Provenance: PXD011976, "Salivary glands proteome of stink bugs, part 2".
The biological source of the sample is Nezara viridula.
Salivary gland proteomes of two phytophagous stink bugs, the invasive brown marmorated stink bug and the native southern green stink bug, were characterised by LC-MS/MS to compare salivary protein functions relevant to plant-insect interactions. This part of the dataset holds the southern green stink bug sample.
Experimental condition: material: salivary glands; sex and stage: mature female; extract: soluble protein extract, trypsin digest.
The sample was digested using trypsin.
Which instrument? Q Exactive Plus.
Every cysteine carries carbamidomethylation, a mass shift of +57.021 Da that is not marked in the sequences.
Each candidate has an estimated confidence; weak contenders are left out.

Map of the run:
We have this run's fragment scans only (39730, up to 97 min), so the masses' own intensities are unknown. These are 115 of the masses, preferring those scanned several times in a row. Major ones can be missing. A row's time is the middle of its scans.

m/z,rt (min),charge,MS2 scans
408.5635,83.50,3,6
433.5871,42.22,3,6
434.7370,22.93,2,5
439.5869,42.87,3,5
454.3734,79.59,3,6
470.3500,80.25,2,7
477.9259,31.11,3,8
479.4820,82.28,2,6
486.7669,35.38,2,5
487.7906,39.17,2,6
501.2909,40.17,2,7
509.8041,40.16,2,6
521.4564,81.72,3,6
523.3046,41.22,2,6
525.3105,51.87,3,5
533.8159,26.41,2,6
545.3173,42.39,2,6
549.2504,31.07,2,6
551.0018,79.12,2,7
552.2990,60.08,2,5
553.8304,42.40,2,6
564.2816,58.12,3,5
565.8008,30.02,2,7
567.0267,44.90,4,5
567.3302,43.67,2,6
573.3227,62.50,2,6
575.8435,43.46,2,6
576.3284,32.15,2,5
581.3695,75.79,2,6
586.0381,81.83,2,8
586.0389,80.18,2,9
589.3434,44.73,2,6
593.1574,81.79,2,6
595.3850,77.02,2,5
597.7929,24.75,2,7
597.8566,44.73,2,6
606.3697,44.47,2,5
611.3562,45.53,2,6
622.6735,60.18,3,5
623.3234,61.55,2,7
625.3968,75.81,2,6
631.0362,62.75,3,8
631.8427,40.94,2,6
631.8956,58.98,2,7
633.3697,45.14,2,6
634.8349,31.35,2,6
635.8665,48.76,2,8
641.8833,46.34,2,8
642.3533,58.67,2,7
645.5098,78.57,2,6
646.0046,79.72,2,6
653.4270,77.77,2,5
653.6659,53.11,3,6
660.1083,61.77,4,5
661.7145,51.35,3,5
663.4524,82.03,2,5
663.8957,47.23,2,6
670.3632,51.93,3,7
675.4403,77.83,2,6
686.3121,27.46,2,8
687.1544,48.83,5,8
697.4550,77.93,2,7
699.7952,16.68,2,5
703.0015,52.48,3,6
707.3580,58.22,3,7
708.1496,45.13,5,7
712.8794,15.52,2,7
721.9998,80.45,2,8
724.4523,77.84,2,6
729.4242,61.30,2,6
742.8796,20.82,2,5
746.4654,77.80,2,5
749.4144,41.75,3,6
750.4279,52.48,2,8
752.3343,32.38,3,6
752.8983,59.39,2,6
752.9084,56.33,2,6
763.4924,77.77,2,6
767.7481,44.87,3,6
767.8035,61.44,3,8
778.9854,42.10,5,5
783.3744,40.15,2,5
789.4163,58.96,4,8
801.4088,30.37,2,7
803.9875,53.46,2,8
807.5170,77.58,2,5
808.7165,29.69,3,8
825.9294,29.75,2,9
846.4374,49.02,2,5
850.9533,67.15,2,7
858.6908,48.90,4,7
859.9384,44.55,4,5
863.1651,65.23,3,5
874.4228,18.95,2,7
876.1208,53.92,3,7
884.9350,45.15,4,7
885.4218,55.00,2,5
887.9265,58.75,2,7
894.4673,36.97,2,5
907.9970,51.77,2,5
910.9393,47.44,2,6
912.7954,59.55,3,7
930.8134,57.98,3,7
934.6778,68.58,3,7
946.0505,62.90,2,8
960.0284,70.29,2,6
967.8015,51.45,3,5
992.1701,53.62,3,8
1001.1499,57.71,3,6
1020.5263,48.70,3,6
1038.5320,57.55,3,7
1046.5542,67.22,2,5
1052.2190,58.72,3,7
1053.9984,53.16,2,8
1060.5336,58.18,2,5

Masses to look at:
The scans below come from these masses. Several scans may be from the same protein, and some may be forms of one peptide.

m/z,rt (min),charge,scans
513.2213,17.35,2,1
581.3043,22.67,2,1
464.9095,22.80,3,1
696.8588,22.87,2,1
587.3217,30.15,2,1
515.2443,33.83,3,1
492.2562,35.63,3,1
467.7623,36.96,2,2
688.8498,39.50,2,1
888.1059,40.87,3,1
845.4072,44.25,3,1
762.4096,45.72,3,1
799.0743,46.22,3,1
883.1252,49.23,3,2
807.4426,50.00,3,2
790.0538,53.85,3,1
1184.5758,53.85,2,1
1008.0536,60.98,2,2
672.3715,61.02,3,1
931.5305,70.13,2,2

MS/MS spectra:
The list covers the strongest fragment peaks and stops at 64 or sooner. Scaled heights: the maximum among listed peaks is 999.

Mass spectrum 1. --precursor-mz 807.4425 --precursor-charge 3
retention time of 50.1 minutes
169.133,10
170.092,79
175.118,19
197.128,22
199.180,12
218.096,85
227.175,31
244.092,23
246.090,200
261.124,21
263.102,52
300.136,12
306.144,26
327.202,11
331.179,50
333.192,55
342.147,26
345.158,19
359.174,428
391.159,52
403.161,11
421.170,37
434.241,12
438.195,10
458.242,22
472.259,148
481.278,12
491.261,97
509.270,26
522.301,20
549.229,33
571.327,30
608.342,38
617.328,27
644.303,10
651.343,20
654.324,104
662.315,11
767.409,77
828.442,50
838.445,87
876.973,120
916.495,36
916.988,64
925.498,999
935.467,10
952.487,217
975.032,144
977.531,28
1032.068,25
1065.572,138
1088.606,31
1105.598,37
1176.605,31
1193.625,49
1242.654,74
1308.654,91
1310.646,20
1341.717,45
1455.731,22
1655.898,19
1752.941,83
What each peak is:
175.118	y1
522.301	y4
651.343	y5
977.531	y8
1105.598	y9
1242.654	y10
1341.717	y11
1655.898	y15
828.442	y15²⁺
1752.941	y16
876.973	y16²⁺
925.498	y17²⁺
975.032	y18²⁺
246.090	b2
359.174	b3
472.259	b4
571.327	b5
916.495	y17-H2O²⁺
916.988	y17-NH3²⁺
342.147	b3-NH3
218.096	a2
331.179	a3
169.133	internal VP-CO
197.128	internal VP
199.180	internal LI-CO
227.175	internal LI
327.202	internal VNL
509.270	internal PPGSGI
Proposed peptide: NMLIVPPGSGIVHQVNLEYLAR (near certain)

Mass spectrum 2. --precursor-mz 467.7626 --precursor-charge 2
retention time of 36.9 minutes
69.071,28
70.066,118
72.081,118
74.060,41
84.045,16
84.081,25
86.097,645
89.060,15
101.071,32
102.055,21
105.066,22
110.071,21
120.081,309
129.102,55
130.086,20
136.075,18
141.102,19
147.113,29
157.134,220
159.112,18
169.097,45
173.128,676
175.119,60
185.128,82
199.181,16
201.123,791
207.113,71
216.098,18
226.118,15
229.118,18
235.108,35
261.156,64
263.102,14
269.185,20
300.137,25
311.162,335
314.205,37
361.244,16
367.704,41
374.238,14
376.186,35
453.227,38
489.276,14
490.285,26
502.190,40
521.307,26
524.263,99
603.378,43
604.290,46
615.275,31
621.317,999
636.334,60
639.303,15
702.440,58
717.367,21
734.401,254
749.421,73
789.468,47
What each peak is:
175.119	y1
453.227	y3
524.263	y4
621.317	y5
311.162	y5²⁺
734.401	y6
367.704	y6²⁺
201.123	b2
314.205	b3
604.290	y5-NH3
717.367	y6-NH3
74.060	a1
173.128	a2
141.102	internal PA-CO
169.097	internal PA
300.137	internal PAM
70.066	P immonium
72.081	V immonium
86.097	L/I immonium
120.081	F immonium
Proposed peptide: TVIPAMFR (near certain)

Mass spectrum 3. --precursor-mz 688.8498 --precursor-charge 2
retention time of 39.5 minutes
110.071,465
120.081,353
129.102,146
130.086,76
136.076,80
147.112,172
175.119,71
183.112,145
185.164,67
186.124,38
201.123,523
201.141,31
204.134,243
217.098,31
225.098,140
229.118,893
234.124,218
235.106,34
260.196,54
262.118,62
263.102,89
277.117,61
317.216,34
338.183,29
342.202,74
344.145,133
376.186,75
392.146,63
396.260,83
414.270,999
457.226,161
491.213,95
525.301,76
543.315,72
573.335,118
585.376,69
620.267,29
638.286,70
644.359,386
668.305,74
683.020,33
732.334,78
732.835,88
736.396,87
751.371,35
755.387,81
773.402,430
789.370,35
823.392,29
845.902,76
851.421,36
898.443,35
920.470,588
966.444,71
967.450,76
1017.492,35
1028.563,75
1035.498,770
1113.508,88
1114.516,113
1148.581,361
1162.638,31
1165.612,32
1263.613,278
What each peak is:
147.112	y1
204.134	y2
317.216	y3
414.270	y4
543.315	y5
644.359	y6
773.402	y7
920.470	y8
1035.498	y9
1148.581	y10
1263.613	y11
229.118	b2
342.202	b3
457.226	b4
129.102	y1-H2O
130.086	y1-NH3
186.124	y2-H2O
396.260	y4-H2O
525.301	y5-H2O
755.387	y7-H2O
1017.492	y9-H2O
201.123	a2
235.106	internal DF-CO
263.102	internal DF
277.117	internal FE
344.145	internal DID
376.186	internal IDF
392.146	internal DFE
491.213	internal DIDF
120.081	F immonium
Proposed peptide: IDIDFETEPLGK (near certain)

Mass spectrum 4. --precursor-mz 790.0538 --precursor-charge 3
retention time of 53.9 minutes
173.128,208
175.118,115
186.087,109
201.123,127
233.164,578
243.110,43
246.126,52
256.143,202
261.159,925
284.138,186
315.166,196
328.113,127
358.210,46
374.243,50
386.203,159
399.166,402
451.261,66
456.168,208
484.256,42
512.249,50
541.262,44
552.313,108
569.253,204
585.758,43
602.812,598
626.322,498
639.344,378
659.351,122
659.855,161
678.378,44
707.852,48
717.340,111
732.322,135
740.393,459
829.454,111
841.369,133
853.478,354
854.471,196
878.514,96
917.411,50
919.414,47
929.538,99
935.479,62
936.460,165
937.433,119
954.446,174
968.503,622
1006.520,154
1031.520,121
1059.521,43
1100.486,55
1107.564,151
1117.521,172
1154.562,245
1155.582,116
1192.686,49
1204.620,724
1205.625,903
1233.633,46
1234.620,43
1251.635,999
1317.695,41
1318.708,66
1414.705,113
What each peak is:
175.118	y1
451.261	y3
552.313	y4
639.344	y5
740.393	y6
853.478	y7
968.503	y8
1251.635	y10
626.322	y10²⁺
1414.705	y11
707.852	y11²⁺
201.123	b2
315.166	b3
386.203	b4
841.369	b8
954.446	b9
1117.521	b10
1233.633	y10-H2O
937.433	b9-NH3
1100.486	b10-NH3
173.128	a2
358.210	a4
186.087	internal NA
256.143	internal PW-CO
284.138	internal PW
328.113	internal PDD
399.166	internal PWD
456.168	internal PDDQ
512.249	internal PWDL
569.253	internal PDDQL
732.322	internal PDDQLY
Proposed peptide: SLNAPDDQLYPWDLTSTYIR (near certain)

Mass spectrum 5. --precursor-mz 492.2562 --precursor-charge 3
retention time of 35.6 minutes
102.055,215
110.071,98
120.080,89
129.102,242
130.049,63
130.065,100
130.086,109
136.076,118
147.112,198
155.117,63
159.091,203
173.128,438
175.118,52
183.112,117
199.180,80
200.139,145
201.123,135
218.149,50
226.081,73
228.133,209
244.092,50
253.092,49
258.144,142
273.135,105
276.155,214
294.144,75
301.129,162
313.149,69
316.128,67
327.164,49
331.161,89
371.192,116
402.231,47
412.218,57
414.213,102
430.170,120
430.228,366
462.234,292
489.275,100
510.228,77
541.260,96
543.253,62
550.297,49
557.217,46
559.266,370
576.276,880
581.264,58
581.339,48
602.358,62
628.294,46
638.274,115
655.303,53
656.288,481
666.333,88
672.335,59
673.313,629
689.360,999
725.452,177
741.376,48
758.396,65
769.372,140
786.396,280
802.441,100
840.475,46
What each peak is:
147.112	y1
276.155	y2
462.234	y3
576.276	y4
689.360	y5
802.441	y6
331.161	b3
430.228	b4
559.266	b5
673.313	b6
786.396	b7
129.102	y1-H2O
130.086	y1-NH3
258.144	y2-H2O
672.335	y5-NH3
313.149	b3-H2O
412.218	b4-H2O
541.260	b5-H2O
655.303	b6-H2O
656.288	b6-NH3
769.372	b7-NH3
402.231	a4
758.396	a7
200.139	internal NI-CO
226.081	internal EN-H2O
228.133	internal NI
244.092	internal EN
273.135	internal NW-CO
301.129	internal NW
316.128	internal WE
414.213	internal LNW
430.170	internal NWE
543.253	internal LNWE
102.055	E immonium
159.091	W immonium
Proposed peptide: KSDVENILNWEK (near certain)

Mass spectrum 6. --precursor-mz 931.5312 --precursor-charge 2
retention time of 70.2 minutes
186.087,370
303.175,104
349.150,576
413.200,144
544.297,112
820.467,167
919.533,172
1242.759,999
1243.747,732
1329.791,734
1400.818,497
What each peak is:
303.175	y3
820.467	y8
919.533	y9
1242.759	y12
1329.791	y13
1400.818	y14
186.087	b2
349.150	b3
Proposed peptide: ANYLASPLLVVAYAIAGR (very likely)

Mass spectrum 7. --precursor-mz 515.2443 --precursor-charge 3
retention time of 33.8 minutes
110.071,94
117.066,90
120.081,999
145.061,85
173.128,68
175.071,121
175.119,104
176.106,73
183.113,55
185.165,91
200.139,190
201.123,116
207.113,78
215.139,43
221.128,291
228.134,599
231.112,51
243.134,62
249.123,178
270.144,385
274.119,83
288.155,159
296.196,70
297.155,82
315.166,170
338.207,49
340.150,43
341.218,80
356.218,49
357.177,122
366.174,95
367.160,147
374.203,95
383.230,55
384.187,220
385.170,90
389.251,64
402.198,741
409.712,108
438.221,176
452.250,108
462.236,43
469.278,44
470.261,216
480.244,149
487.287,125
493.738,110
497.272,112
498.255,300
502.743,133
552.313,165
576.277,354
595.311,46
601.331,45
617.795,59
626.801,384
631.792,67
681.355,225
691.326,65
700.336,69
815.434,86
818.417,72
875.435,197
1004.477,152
What each peak is:
175.119	y1
389.251	y3
552.313	y4
681.355	y5
818.417	y6
409.712	y6²⁺
875.435	y7
438.221	y7²⁺
1004.477	y8
502.743	y8²⁺
576.277	y9²⁺
626.801	y10²⁺
700.336	y11²⁺
145.061	b2
493.738	y8-H2O²⁺
617.795	y10-H2O²⁺
691.326	y11-H2O²⁺
274.119	b3-H2O
117.066	a2
110.071	H immonium
120.081	F immonium
Proposed peptide: GSFTFEGHEYTLR (near certain)

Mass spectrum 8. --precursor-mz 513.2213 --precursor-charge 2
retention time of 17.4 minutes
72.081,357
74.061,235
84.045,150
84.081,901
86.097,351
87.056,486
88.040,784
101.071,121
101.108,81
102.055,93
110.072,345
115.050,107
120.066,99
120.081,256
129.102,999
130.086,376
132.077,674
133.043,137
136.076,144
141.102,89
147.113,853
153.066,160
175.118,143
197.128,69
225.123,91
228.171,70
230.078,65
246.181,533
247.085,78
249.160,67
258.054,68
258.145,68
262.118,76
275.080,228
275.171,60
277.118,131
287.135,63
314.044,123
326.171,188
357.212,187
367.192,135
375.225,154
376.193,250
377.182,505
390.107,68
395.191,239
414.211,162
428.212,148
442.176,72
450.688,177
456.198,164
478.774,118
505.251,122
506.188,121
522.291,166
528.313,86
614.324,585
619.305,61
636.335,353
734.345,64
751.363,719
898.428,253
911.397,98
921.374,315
What each peak is:
147.113	y1
246.181	y2
375.225	y3
522.291	y4
636.335	y5
751.363	y6
911.397	y7
456.198	y7²⁺
275.080	b2
390.107	b3
129.102	y1-H2O
130.086	y1-NH3
228.171	y2-H2O
357.212	y3-H2O
619.305	y5-NH3
258.054	b2-NH3
87.056	a1
247.085	a2
506.188	internal DNFE
72.081	V immonium
84.045	E-H2O immonium
84.081	K-NH3 immonium
88.040	D immonium
101.108	K immonium
102.055	E immonium
120.081	F immonium
133.043	C(cam) immonium
Proposed peptide: NCDNFEVK (near certain)

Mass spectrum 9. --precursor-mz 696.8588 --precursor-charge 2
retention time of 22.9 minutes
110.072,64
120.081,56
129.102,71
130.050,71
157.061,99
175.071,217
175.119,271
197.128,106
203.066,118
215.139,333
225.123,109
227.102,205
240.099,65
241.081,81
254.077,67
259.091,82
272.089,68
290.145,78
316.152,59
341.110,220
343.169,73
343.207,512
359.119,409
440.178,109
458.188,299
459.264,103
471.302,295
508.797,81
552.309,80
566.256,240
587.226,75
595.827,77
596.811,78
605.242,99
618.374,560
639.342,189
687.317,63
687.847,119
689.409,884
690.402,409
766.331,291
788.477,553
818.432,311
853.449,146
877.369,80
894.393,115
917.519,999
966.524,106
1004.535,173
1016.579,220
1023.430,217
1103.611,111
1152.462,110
What each peak is:
175.119	y1
343.207	y3
471.302	y4
618.374	y5
689.409	y6
788.477	y7
917.519	y8
459.264	y8²⁺
1016.579	y9
508.797	y9²⁺
1103.611	y10
552.309	y10²⁺
595.827	y11²⁺
639.342	y12²⁺
203.066	b2
605.242	b6
272.089	b3-H2O
359.119	b4-H2O
458.188	b5-H2O
587.226	b6-H2O
175.071	a2
687.847	precursor-H2O²⁺
316.152	internal SVE
120.081	F immonium
Proposed peptide: DSSSVEVAFKPAR (near certain)

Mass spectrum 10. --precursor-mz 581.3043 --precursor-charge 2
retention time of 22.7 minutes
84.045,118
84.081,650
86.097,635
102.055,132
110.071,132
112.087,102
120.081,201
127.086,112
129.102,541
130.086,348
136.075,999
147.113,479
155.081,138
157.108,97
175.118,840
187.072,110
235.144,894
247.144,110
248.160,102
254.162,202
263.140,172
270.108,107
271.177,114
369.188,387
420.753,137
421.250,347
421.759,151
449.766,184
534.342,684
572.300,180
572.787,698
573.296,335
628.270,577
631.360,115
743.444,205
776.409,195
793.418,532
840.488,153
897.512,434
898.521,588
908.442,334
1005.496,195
What each peak is:
175.118	y1
534.342	y4
793.418	y7
908.442	y8
1005.496	y9
254.162	b2
369.188	b3
628.270	b6
157.108	y1-H2O
271.177	y2-NH3
631.360	y5-H2O
572.300	precursor-H2O²⁺
572.787	precursor-NH3²⁺
247.144	internal VF
270.108	internal PDG
86.097	L/I immonium
112.087	R-NH3 immonium
120.081	F immonium
Proposed peptide: RPDGSDVFLR (near certain)

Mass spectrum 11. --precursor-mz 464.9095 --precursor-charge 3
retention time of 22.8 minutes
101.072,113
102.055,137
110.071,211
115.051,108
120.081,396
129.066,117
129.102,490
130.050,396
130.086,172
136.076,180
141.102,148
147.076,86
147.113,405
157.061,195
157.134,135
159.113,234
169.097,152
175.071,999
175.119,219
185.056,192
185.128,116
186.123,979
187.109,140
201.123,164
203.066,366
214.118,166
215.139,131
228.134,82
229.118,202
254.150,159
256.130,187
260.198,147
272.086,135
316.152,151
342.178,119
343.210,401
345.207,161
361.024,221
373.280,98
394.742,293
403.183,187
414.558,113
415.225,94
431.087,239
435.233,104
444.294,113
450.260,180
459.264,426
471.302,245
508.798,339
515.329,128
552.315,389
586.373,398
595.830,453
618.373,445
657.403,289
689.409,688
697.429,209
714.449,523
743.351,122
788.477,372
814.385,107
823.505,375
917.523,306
The same neutral mass as scan 9, at another charge and at about the same time. Shared peaks include scan 9's y5, y6, y7, y8, y8²⁺, y9²⁺, y10²⁺ and y11²⁺.
What each peak is:
175.119	y1
343.210	y3
471.302	y4
618.373	y5
689.409	y6
345.207	y6²⁺
788.477	y7
394.742	y7²⁺
917.523	y8
459.264	y8²⁺
508.798	y9²⁺
552.315	y10²⁺
595.830	y11²⁺
203.066	b2
450.260	y8-H2O²⁺
185.056	b2-H2O
272.086	b3-H2O
175.071	a2
141.102	internal PA-CO
159.113	internal SV-CO
169.097	internal PA
187.109	internal SV
201.123	internal VE-CO
229.118	internal VE
316.152	internal SVE
403.183	internal SSVE
102.055	E immonium
120.081	F immonium
Proposed peptide: DSSSVEVAFKPAR (near certain)

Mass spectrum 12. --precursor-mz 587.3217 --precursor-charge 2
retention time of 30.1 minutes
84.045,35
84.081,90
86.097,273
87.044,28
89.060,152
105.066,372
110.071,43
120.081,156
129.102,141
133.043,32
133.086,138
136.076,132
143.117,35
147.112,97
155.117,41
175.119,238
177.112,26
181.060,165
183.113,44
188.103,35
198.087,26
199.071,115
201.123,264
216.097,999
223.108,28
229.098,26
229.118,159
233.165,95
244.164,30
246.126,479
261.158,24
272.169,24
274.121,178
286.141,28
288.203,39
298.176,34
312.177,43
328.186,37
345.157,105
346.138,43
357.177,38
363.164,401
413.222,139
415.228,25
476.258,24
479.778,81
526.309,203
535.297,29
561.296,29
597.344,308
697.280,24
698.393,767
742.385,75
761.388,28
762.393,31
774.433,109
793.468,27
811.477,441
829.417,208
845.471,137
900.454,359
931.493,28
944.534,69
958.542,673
What each peak is:
175.119	y1
312.177	y2
413.222	y3
526.309	y4
597.344	y5
698.393	y6
811.477	y7
958.542	y8
479.778	y8²⁺
216.097	b2
363.164	b3
793.468	y7-H2O
535.297	y9-NH3²⁺
198.087	b2-H2O
199.071	b2-NH3
345.157	b3-H2O
346.138	b3-NH3
188.103	a2
233.165	internal FL-CO
261.158	internal FL
84.045	Q-NH3 immonium
86.097	L/I immonium
110.071	H immonium
120.081	F immonium
Proposed peptide: SQFLTALTHR (near certain)
Likely interfering peptide: DIVAGQLISEK, charge 2, m/z 586.83; its peaks: y1 147.112, b2 229.118, b3 328.186, y7 774.433, y8 845.471, y9 944.534

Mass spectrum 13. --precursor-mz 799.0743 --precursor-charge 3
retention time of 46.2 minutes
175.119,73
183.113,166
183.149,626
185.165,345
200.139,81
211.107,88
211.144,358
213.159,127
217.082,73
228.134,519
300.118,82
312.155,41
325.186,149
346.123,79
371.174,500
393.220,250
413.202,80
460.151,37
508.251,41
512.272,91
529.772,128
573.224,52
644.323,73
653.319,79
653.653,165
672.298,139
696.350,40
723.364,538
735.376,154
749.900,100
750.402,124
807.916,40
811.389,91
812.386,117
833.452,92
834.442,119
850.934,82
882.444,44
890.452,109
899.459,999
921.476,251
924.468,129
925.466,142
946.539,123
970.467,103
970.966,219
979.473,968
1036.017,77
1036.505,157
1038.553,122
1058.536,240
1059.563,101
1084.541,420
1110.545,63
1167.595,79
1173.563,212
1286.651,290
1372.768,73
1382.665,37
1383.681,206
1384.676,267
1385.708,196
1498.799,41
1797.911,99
What each peak is:
175.119	y1
393.220	y3
508.251	y4
735.376	y6
834.442	y7
921.476	y8
1058.536	y9
529.772	y9²⁺
1173.563	y10
1286.651	y11
1385.708	y12
1498.799	y13
749.900	y13²⁺
850.934	y15²⁺
1797.911	y16
899.459	y16²⁺
979.473	y17²⁺
1036.017	y18²⁺
1084.541	y19²⁺
723.364	y19³⁺
228.134	b2
325.186	b3
890.452	y16-H2O²⁺
970.467	y17-H2O²⁺
970.966	y17-NH3²⁺
211.107	b2-NH3
200.139	a2
183.149	internal PI-CO
185.165	internal LV-CO
211.144	internal PI
213.159	internal LV
300.118	internal PSD
371.174	internal PIC
413.202	internal PSDL
460.151	internal CPSD
512.272	internal PSDLV
750.402	y13²⁺ iso1
Proposed peptide: INPICPSDLVIDHSVQVDFAR (near certain)

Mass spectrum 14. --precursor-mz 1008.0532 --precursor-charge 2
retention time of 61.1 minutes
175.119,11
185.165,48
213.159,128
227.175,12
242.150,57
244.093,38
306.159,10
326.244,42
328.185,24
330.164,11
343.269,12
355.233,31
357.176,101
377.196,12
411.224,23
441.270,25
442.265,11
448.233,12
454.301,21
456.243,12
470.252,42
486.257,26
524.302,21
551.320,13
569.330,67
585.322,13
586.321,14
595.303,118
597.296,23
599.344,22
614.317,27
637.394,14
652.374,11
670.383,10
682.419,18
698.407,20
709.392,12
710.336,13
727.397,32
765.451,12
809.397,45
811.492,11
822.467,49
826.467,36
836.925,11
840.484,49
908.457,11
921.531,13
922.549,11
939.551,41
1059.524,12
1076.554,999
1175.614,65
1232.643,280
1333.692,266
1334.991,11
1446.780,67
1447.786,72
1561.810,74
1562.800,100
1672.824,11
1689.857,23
What each peak is:
175.119	y1
306.159	y2
377.196	y3
448.233	y4
595.303	y5
710.336	y6
809.397	y7
908.457	y8
1076.554	y10
1175.614	y11
1232.643	y12
1333.692	y13
1446.780	y14
1561.810	y15
1689.857	y16
213.159	b2
326.244	b3
454.301	b4
569.330	b5
682.419	b6
840.484	b8
939.551	b9
1059.524	y10-NH3
1672.824	y16-NH3
836.925	y16-NH3²⁺
551.320	b5-H2O
765.451	b7-H2O
822.467	b8-H2O
921.531	b9-H2O
185.165	a2
227.175	internal LL
242.150	internal LQ
244.093	internal QD
330.164	internal DLT
355.233	internal LLQ
357.176	internal LQD
1447.786	y14 iso1
1562.800	y15 iso1
Proposed peptide: VLLQDLTGVPAVVDFAAMR (near certain)

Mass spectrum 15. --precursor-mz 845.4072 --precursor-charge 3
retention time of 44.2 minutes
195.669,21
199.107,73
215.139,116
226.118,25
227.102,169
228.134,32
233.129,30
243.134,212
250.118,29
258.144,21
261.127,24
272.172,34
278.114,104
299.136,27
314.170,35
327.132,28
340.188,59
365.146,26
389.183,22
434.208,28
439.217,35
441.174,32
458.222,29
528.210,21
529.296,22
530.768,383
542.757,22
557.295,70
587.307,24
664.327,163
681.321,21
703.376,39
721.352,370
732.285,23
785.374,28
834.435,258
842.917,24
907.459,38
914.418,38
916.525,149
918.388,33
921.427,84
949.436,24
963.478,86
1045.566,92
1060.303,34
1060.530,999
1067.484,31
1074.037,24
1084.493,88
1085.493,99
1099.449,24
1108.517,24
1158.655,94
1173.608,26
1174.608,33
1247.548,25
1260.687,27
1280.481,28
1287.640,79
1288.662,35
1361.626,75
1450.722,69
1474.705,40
What each peak is:
439.217	y3
664.327	y5
721.352	y6
834.435	y7
963.478	y8
1060.530	y9
530.768	y9²⁺
1173.608	y10
587.307	y10²⁺
1287.640	y11
1450.722	y12
243.134	b2
314.170	b3
458.222	b5
557.295	b6
921.427	b9
1084.493	b10
1247.548	b11
1474.705	b13
258.144	y2-H2O
1067.484	b10-NH3
215.139	a2
529.296	a6
199.107	internal PE-CO
226.118	internal PQ
227.102	internal PE
228.134	internal NL
250.118	internal YN-CO
278.114	internal YN
299.136	internal YY-CO
327.132	internal YY
340.188	internal LPE
365.146	internal SYN
389.183	internal PQY
441.174	internal YNY
528.210	internal SYNY
1085.493	b10 iso1
1174.608	y10 iso1
Proposed peptide: LEASGVSYNYYNLPELGPQYEK (near certain)

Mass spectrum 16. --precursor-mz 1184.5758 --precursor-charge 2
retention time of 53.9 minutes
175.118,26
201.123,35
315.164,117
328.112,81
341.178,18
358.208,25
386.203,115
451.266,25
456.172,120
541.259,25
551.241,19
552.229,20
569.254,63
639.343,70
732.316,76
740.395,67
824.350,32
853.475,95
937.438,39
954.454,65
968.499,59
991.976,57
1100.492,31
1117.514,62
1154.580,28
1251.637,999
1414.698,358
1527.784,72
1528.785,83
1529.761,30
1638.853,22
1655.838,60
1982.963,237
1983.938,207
Same neutral mass as scan 4, in a different charge state and at about the same time. Shared peaks include that scan's y1, y3, y5, y6, y7, y8, y10 and y11.
What each peak is:
175.118	y1
451.266	y3
639.343	y5
740.395	y6
853.475	y7
968.499	y8
1154.580	y9
1251.637	y10
1414.698	y11
1527.784	y12
1655.838	y13
1982.963	y16
991.976	y16²⁺
201.123	b2
315.164	b3
386.203	b4
954.454	b9
1117.514	b10
1100.492	b10-NH3
358.208	a4
328.112	internal PDD
456.172	internal PDDQ
569.254	internal PDDQL
732.316	internal PDDQLY
1528.785	y12 iso1
Proposed peptide: SLNAPDDQLYPWDLTSTYIR (near certain)

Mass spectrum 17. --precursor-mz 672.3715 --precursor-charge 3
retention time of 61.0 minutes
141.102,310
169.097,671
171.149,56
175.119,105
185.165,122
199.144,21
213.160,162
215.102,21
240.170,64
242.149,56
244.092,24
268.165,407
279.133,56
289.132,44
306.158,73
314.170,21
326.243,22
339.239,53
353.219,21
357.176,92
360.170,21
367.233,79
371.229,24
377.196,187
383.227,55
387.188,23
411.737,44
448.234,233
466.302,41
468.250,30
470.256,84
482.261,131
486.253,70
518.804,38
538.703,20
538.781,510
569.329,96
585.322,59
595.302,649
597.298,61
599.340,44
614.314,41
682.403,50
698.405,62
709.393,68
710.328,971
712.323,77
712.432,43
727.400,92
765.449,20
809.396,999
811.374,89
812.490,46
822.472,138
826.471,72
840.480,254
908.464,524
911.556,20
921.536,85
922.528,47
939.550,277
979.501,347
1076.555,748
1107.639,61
Same neutral mass as scan 14, at another charge and at about the same time. Recurring here: scan 14's y2, y3, y4, y5, y6, y7, y8 and y10.
What each peak is:
175.119	y1
306.158	y2
377.196	y3
448.234	y4
595.302	y5
710.328	y6
809.396	y7
908.464	y8
979.501	y9
1076.555	y10
538.781	y10²⁺
213.160	b2
326.243	b3
569.329	b5
840.480	b8
939.550	b9
1107.639	b11
289.132	y2-NH3
360.170	y3-NH3
765.449	b7-H2O
822.472	b8-H2O
921.536	b9-H2O
922.528	b9-NH3
185.165	a2
812.490	a8
911.556	a9
141.102	internal PA-CO
169.097	internal PA
171.149	internal VV-CO
199.144	internal VV
215.102	internal VD
242.149	internal LQ
244.092	internal QD
268.165	internal VPA
314.170	internal VVD
357.176	internal LQD
367.233	internal VPAV
371.229	internal LTGV
387.188	internal DLTG
482.261	internal PAVVD
Proposed peptide: VLLQDLTGVPAVVDFAAMR (near certain)

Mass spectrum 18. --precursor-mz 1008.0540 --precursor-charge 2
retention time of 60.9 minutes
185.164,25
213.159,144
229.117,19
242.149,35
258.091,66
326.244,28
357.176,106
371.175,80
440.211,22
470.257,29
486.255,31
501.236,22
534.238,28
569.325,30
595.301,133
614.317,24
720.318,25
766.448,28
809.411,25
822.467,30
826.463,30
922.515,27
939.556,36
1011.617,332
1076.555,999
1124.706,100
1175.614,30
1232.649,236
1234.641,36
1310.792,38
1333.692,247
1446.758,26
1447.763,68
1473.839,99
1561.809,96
Same neutral mass as scan 17, at another charge and at about the same time. Recurring here: that scan's b2, b3, b5, b9, y5, y7 and y10.
What each peak is:
595.301	y5
809.411	y7
1076.555	y10
1175.614	y11
1232.649	y12
1333.692	y13
1446.758	y14
1561.809	y15
213.159	b2
326.244	b3
569.325	b5
939.556	b9
766.448	b7-NH3
822.467	b8-H2O
922.515	b9-NH3
185.164	a2
229.117	internal DL
242.149	internal LQ
357.176	internal LQD
470.257	internal LLQD
Proposed peptide: VLLQDLTGVPAVVDFAAMR (near certain)

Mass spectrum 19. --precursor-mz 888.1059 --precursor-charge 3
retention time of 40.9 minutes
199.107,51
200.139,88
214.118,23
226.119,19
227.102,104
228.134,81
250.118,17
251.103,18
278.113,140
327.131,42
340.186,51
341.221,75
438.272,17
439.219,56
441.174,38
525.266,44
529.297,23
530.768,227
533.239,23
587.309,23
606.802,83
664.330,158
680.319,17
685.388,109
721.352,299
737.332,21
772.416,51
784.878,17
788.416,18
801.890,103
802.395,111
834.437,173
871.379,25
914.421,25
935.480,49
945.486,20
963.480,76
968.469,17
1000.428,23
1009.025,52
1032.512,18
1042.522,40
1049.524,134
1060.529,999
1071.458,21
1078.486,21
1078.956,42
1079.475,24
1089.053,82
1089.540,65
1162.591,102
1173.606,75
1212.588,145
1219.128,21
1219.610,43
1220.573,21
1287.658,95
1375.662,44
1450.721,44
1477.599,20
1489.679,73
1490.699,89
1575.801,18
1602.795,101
Relative to scan 15, this peptide measures about 128.10 Da heavier. Recurring here: scan 15's y7, y8, y9, y9²⁺, y10, y10²⁺, y11 and y12. Moved by the same mass: scan 15's b6 to 685.388 (b7 here), b9 to 1049.524 (b10 here), b10 to 1212.588 (b11 here), b11 to 1375.662 (b12 here), b13 to 1602.795 (b14 here).
What each peak is:
439.219	y3
664.330	y5
721.352	y6
834.437	y7
963.480	y8
1060.529	y9
530.768	y9²⁺
1173.606	y10
587.309	y10²⁺
1287.658	y11
1450.721	y12
529.297	b5
685.388	b7
772.416	b8
935.480	b9
1049.524	b10
525.266	b10²⁺
1212.588	b11
606.802	b11²⁺
1375.662	b12
1489.679	b13
1602.795	b14
801.890	b14²⁺
1042.522	y9-H2O
199.107	internal PE-CO
200.139	internal NL-CO
226.119	internal PQ
227.102	internal PE
228.134	internal NL
250.118	internal YN-CO
251.103	internal SY
278.113	internal YN
327.131	internal YY
340.186	internal LPE
441.174	internal YNY
802.395	b14²⁺ iso1
Proposed peptide: KLEASGVSYNYYNLPELGPQYEK (near certain)

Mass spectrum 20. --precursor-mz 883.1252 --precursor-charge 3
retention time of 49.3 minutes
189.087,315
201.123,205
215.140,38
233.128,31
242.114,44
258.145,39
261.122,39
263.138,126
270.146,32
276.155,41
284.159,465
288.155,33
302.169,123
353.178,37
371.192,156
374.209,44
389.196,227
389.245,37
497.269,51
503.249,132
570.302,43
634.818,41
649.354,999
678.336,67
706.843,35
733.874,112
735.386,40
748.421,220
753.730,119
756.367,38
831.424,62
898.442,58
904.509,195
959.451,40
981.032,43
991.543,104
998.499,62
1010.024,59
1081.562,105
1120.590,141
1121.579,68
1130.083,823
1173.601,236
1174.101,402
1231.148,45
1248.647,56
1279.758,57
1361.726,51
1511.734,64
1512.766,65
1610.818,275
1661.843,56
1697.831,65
What each peak is:
276.155	y2
389.245	y3
649.354	y5
748.421	y6
904.509	y8
991.543	y9
1120.590	y10
1248.647	y11
1361.726	y12
1661.843	y14
831.424	y14²⁺
981.032	y17²⁺
1081.562	y20²⁺
1173.601	y22²⁺
189.087	b2
302.169	b3
389.196	b4
1130.083	b22²⁺
258.145	y2-H2O
1121.579	y21-NH3²⁺
284.159	b3-H2O
371.192	b4-H2O
634.818	b13-H2O²⁺
201.123	internal SL
233.128	internal PY-CO
242.114	internal SPG
261.122	internal PY
270.146	internal SLS-H2O
288.155	internal SLS
374.209	internal PYL
497.269	internal PGSGVV
503.249	internal PYLE
1174.101	y22²⁺ iso1
Proposed peptide: TSLSPGSGVVTHYLQESGVVPYLEK (near certain)

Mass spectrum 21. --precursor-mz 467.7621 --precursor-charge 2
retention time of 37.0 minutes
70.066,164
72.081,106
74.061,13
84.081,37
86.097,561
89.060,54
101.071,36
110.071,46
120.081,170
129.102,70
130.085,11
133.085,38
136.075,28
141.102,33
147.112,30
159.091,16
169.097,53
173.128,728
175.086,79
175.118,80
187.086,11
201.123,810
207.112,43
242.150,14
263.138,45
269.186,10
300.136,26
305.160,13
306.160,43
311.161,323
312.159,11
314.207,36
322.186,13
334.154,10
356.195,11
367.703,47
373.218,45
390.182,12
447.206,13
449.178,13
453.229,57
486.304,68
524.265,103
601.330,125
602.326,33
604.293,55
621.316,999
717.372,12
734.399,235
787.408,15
Same precursor as scan 2 and at about the same time. The peaks in common include that scan's b3, y1, y3, y4, y5, y5²⁺, y6 and y6²⁺.
What each peak is:
175.118	y1
322.186	y2
453.229	y3
524.265	y4
621.316	y5
311.161	y5²⁺
734.399	y6
367.703	y6²⁺
201.123	b2
314.207	b3
305.160	y2-NH3
604.293	y5-NH3
717.372	y6-NH3
74.061	a1
173.128	a2
141.102	internal PA-CO
169.097	internal PA
300.136	internal PAM
447.206	internal PAMF
70.066	P immonium
72.081	V immonium
86.097	L/I immonium
120.081	F immonium
Proposed peptide: TVIPAMFR (near certain)

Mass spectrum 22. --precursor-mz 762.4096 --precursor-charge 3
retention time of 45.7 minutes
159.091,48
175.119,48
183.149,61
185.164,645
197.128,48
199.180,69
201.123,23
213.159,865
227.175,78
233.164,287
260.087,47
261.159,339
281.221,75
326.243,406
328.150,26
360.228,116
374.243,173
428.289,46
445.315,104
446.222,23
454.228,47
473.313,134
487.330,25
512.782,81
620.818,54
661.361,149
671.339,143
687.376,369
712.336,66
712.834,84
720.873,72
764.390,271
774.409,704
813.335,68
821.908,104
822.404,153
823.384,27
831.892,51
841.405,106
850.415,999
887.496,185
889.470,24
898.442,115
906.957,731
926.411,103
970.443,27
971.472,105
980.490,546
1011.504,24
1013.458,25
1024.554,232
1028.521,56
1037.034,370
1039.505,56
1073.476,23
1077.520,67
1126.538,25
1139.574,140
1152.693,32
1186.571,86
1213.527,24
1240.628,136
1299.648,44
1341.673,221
What each peak is:
175.119	y1
687.376	y7
774.409	y8
887.496	y9
1024.554	y10
512.782	y10²⁺
1139.574	y11
1240.628	y12
620.818	y12²⁺
1341.673	y13
671.339	y13²⁺
720.873	y14²⁺
764.390	y15²⁺
821.908	y16²⁺
850.415	y17²⁺
906.957	y18²⁺
980.490	y19²⁺
1037.034	y20²⁺
213.159	b2
326.243	b3
473.313	b4
841.405	y17-H2O²⁺
898.442	y18-NH3²⁺
1028.521	y20-NH3²⁺
185.164	a2
445.315	a4
199.180	internal LL-CO
201.123	internal VT
227.175	internal LL
233.164	internal LF-CO
260.087	internal GDS
261.159	internal LF
374.243	internal LLF
487.330	internal LLFL
822.404	y16²⁺ iso1
Proposed peptide: VLLFLGDSVTTDHISPAGSISR (near certain)

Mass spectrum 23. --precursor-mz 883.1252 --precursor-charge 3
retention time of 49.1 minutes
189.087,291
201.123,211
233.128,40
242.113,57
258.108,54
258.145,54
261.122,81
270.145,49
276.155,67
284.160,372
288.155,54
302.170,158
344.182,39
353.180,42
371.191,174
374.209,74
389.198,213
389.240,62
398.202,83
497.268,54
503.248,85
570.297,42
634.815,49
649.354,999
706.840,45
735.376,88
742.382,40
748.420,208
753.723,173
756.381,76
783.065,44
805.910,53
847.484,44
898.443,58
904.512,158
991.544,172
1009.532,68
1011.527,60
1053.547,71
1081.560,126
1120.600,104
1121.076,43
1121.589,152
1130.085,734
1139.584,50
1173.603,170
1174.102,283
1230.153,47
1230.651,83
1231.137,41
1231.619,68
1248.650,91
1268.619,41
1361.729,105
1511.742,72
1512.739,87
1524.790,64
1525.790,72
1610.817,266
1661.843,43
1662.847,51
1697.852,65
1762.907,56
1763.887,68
The same precursor as scan 20 and at about the same time. Shared peaks include that scan's y8, y9, y10, y11, y12, y14, y20²⁺ and y22²⁺.
What each peak is:
276.155	y2
389.240	y3
649.354	y5
748.420	y6
847.484	y7
904.512	y8
991.544	y9
1120.600	y10
1248.650	y11
1361.729	y12
1524.790	y13
1661.843	y14
1762.907	y15
1009.532	y18²⁺
1081.560	y20²⁺
1173.603	y22²⁺
1230.153	y23²⁺
189.087	b2
302.170	b3
389.198	b4
258.145	y2-H2O
1231.619	y11-NH3
284.160	b3-H2O
371.191	b4-H2O
1268.619	b13-H2O
634.815	b13-H2O²⁺
1121.076	b22-H2O²⁺
201.123	internal SL
233.128	internal PY-CO
242.113	internal SPG
258.108	internal QE
261.122	internal PY
270.145	internal SLS-H2O
288.155	internal SLS
374.209	internal PYL
398.202	internal PGSGV
497.268	internal PGSGVV
503.248	internal PYLE
1174.102	y22²⁺ iso1
1230.651	y23²⁺ iso1
1525.790	y13 iso1
1662.847	y14 iso1
Proposed peptide: TSLSPGSGVVTHYLQESGVVPYLEK (near certain)

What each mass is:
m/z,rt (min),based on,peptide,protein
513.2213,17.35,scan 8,NCDNFEVK,Cytoplasmic aconitate hydratase (A0A9P0H2T1)
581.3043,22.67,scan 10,RPDGSDVFLR,Cytoplasmic aconitate hydratase (A0A9P0H2T1)
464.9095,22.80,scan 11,DSSSVEVAFKPAR,Cytoplasmic aconitate hydratase (A0A9P0H2T1)
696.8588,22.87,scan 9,DSSSVEVAFKPAR,Cytoplasmic aconitate hydratase (A0A9P0H2T1)
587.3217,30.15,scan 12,SQFLTALTHR,Cytoplasmic aconitate hydratase (A0A9P0H2T1)
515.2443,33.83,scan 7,GSFTFEGHEYTLR,Cytoplasmic aconitate hydratase (A0A9P0H2T1)
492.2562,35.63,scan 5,KSDVENILNWEK,Cytoplasmic aconitate hydratase (A0A9P0H2T1)
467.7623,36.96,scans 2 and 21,TVIPAMFR,Cytoplasmic aconitate hydratase (A0A9P0H2T1)
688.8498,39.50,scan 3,IDIDFETEPLGK,Cytoplasmic aconitate hydratase (A0A9P0H2T1)
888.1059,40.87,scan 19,KLEASGVSYNYYNLPELGPQYEK,Cytoplasmic aconitate hydratase (A0A9P0H2T1)
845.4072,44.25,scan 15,LEASGVSYNYYNLPELGPQYEK,Cytoplasmic aconitate hydratase (A0A9P0H2T1)
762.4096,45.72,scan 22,VLLFLGDSVTTDHISPAGSISR,Cytoplasmic aconitate hydratase (A0A9P0H2T1)
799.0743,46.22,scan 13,INPICPSDLVIDHSVQVDFAR,Cytoplasmic aconitate hydratase (A0A9P0H2T1)
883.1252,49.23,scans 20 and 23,TSLSPGSGVVTHYLQESGVVPYLEK,Cytoplasmic aconitate hydratase (A0A9P0H2T1)
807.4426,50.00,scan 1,NMLIVPPGSGIVHQVNLEYLAR,Cytoplasmic aconitate hydratase (A0A9P0H2T1)
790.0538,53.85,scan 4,SLNAPDDQLYPWDLTSTYIR,Cytoplasmic aconitate hydratase (A0A9P0H2T1)
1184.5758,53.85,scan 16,SLNAPDDQLYPWDLTSTYIR,Cytoplasmic aconitate hydratase (A0A9P0H2T1)
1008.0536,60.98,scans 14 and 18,VLLQDLTGVPAVVDFAAMR,Cytoplasmic aconitate hydratase (A0A9P0H2T1)
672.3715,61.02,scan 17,VLLQDLTGVPAVVDFAAMR,Cytoplasmic aconitate hydratase (A0A9P0H2T1)
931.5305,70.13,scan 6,ANYLASPLLVVAYAIAGR,Cytoplasmic aconitate hydratase (A0A9P0H2T1)

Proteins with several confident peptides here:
- Scans 1, 2, 3, 4, 5, 6, 7, 8, 9, 10, 11, 12, 13, 14, 15, 16, 17, 18, 19, 20, 21, 22 and 23: 17 peptides of Cytoplasmic aconitate hydratase (NEZAVI_LOCUS1734, A0A9P0H2T1). These scans cover residues 13-35, 50-69, 73-104, 117-137, 169-190, 389-398, 415-427, 471-495, 550-589, 605-612, 627-646 and 669-690 of its 891 residues.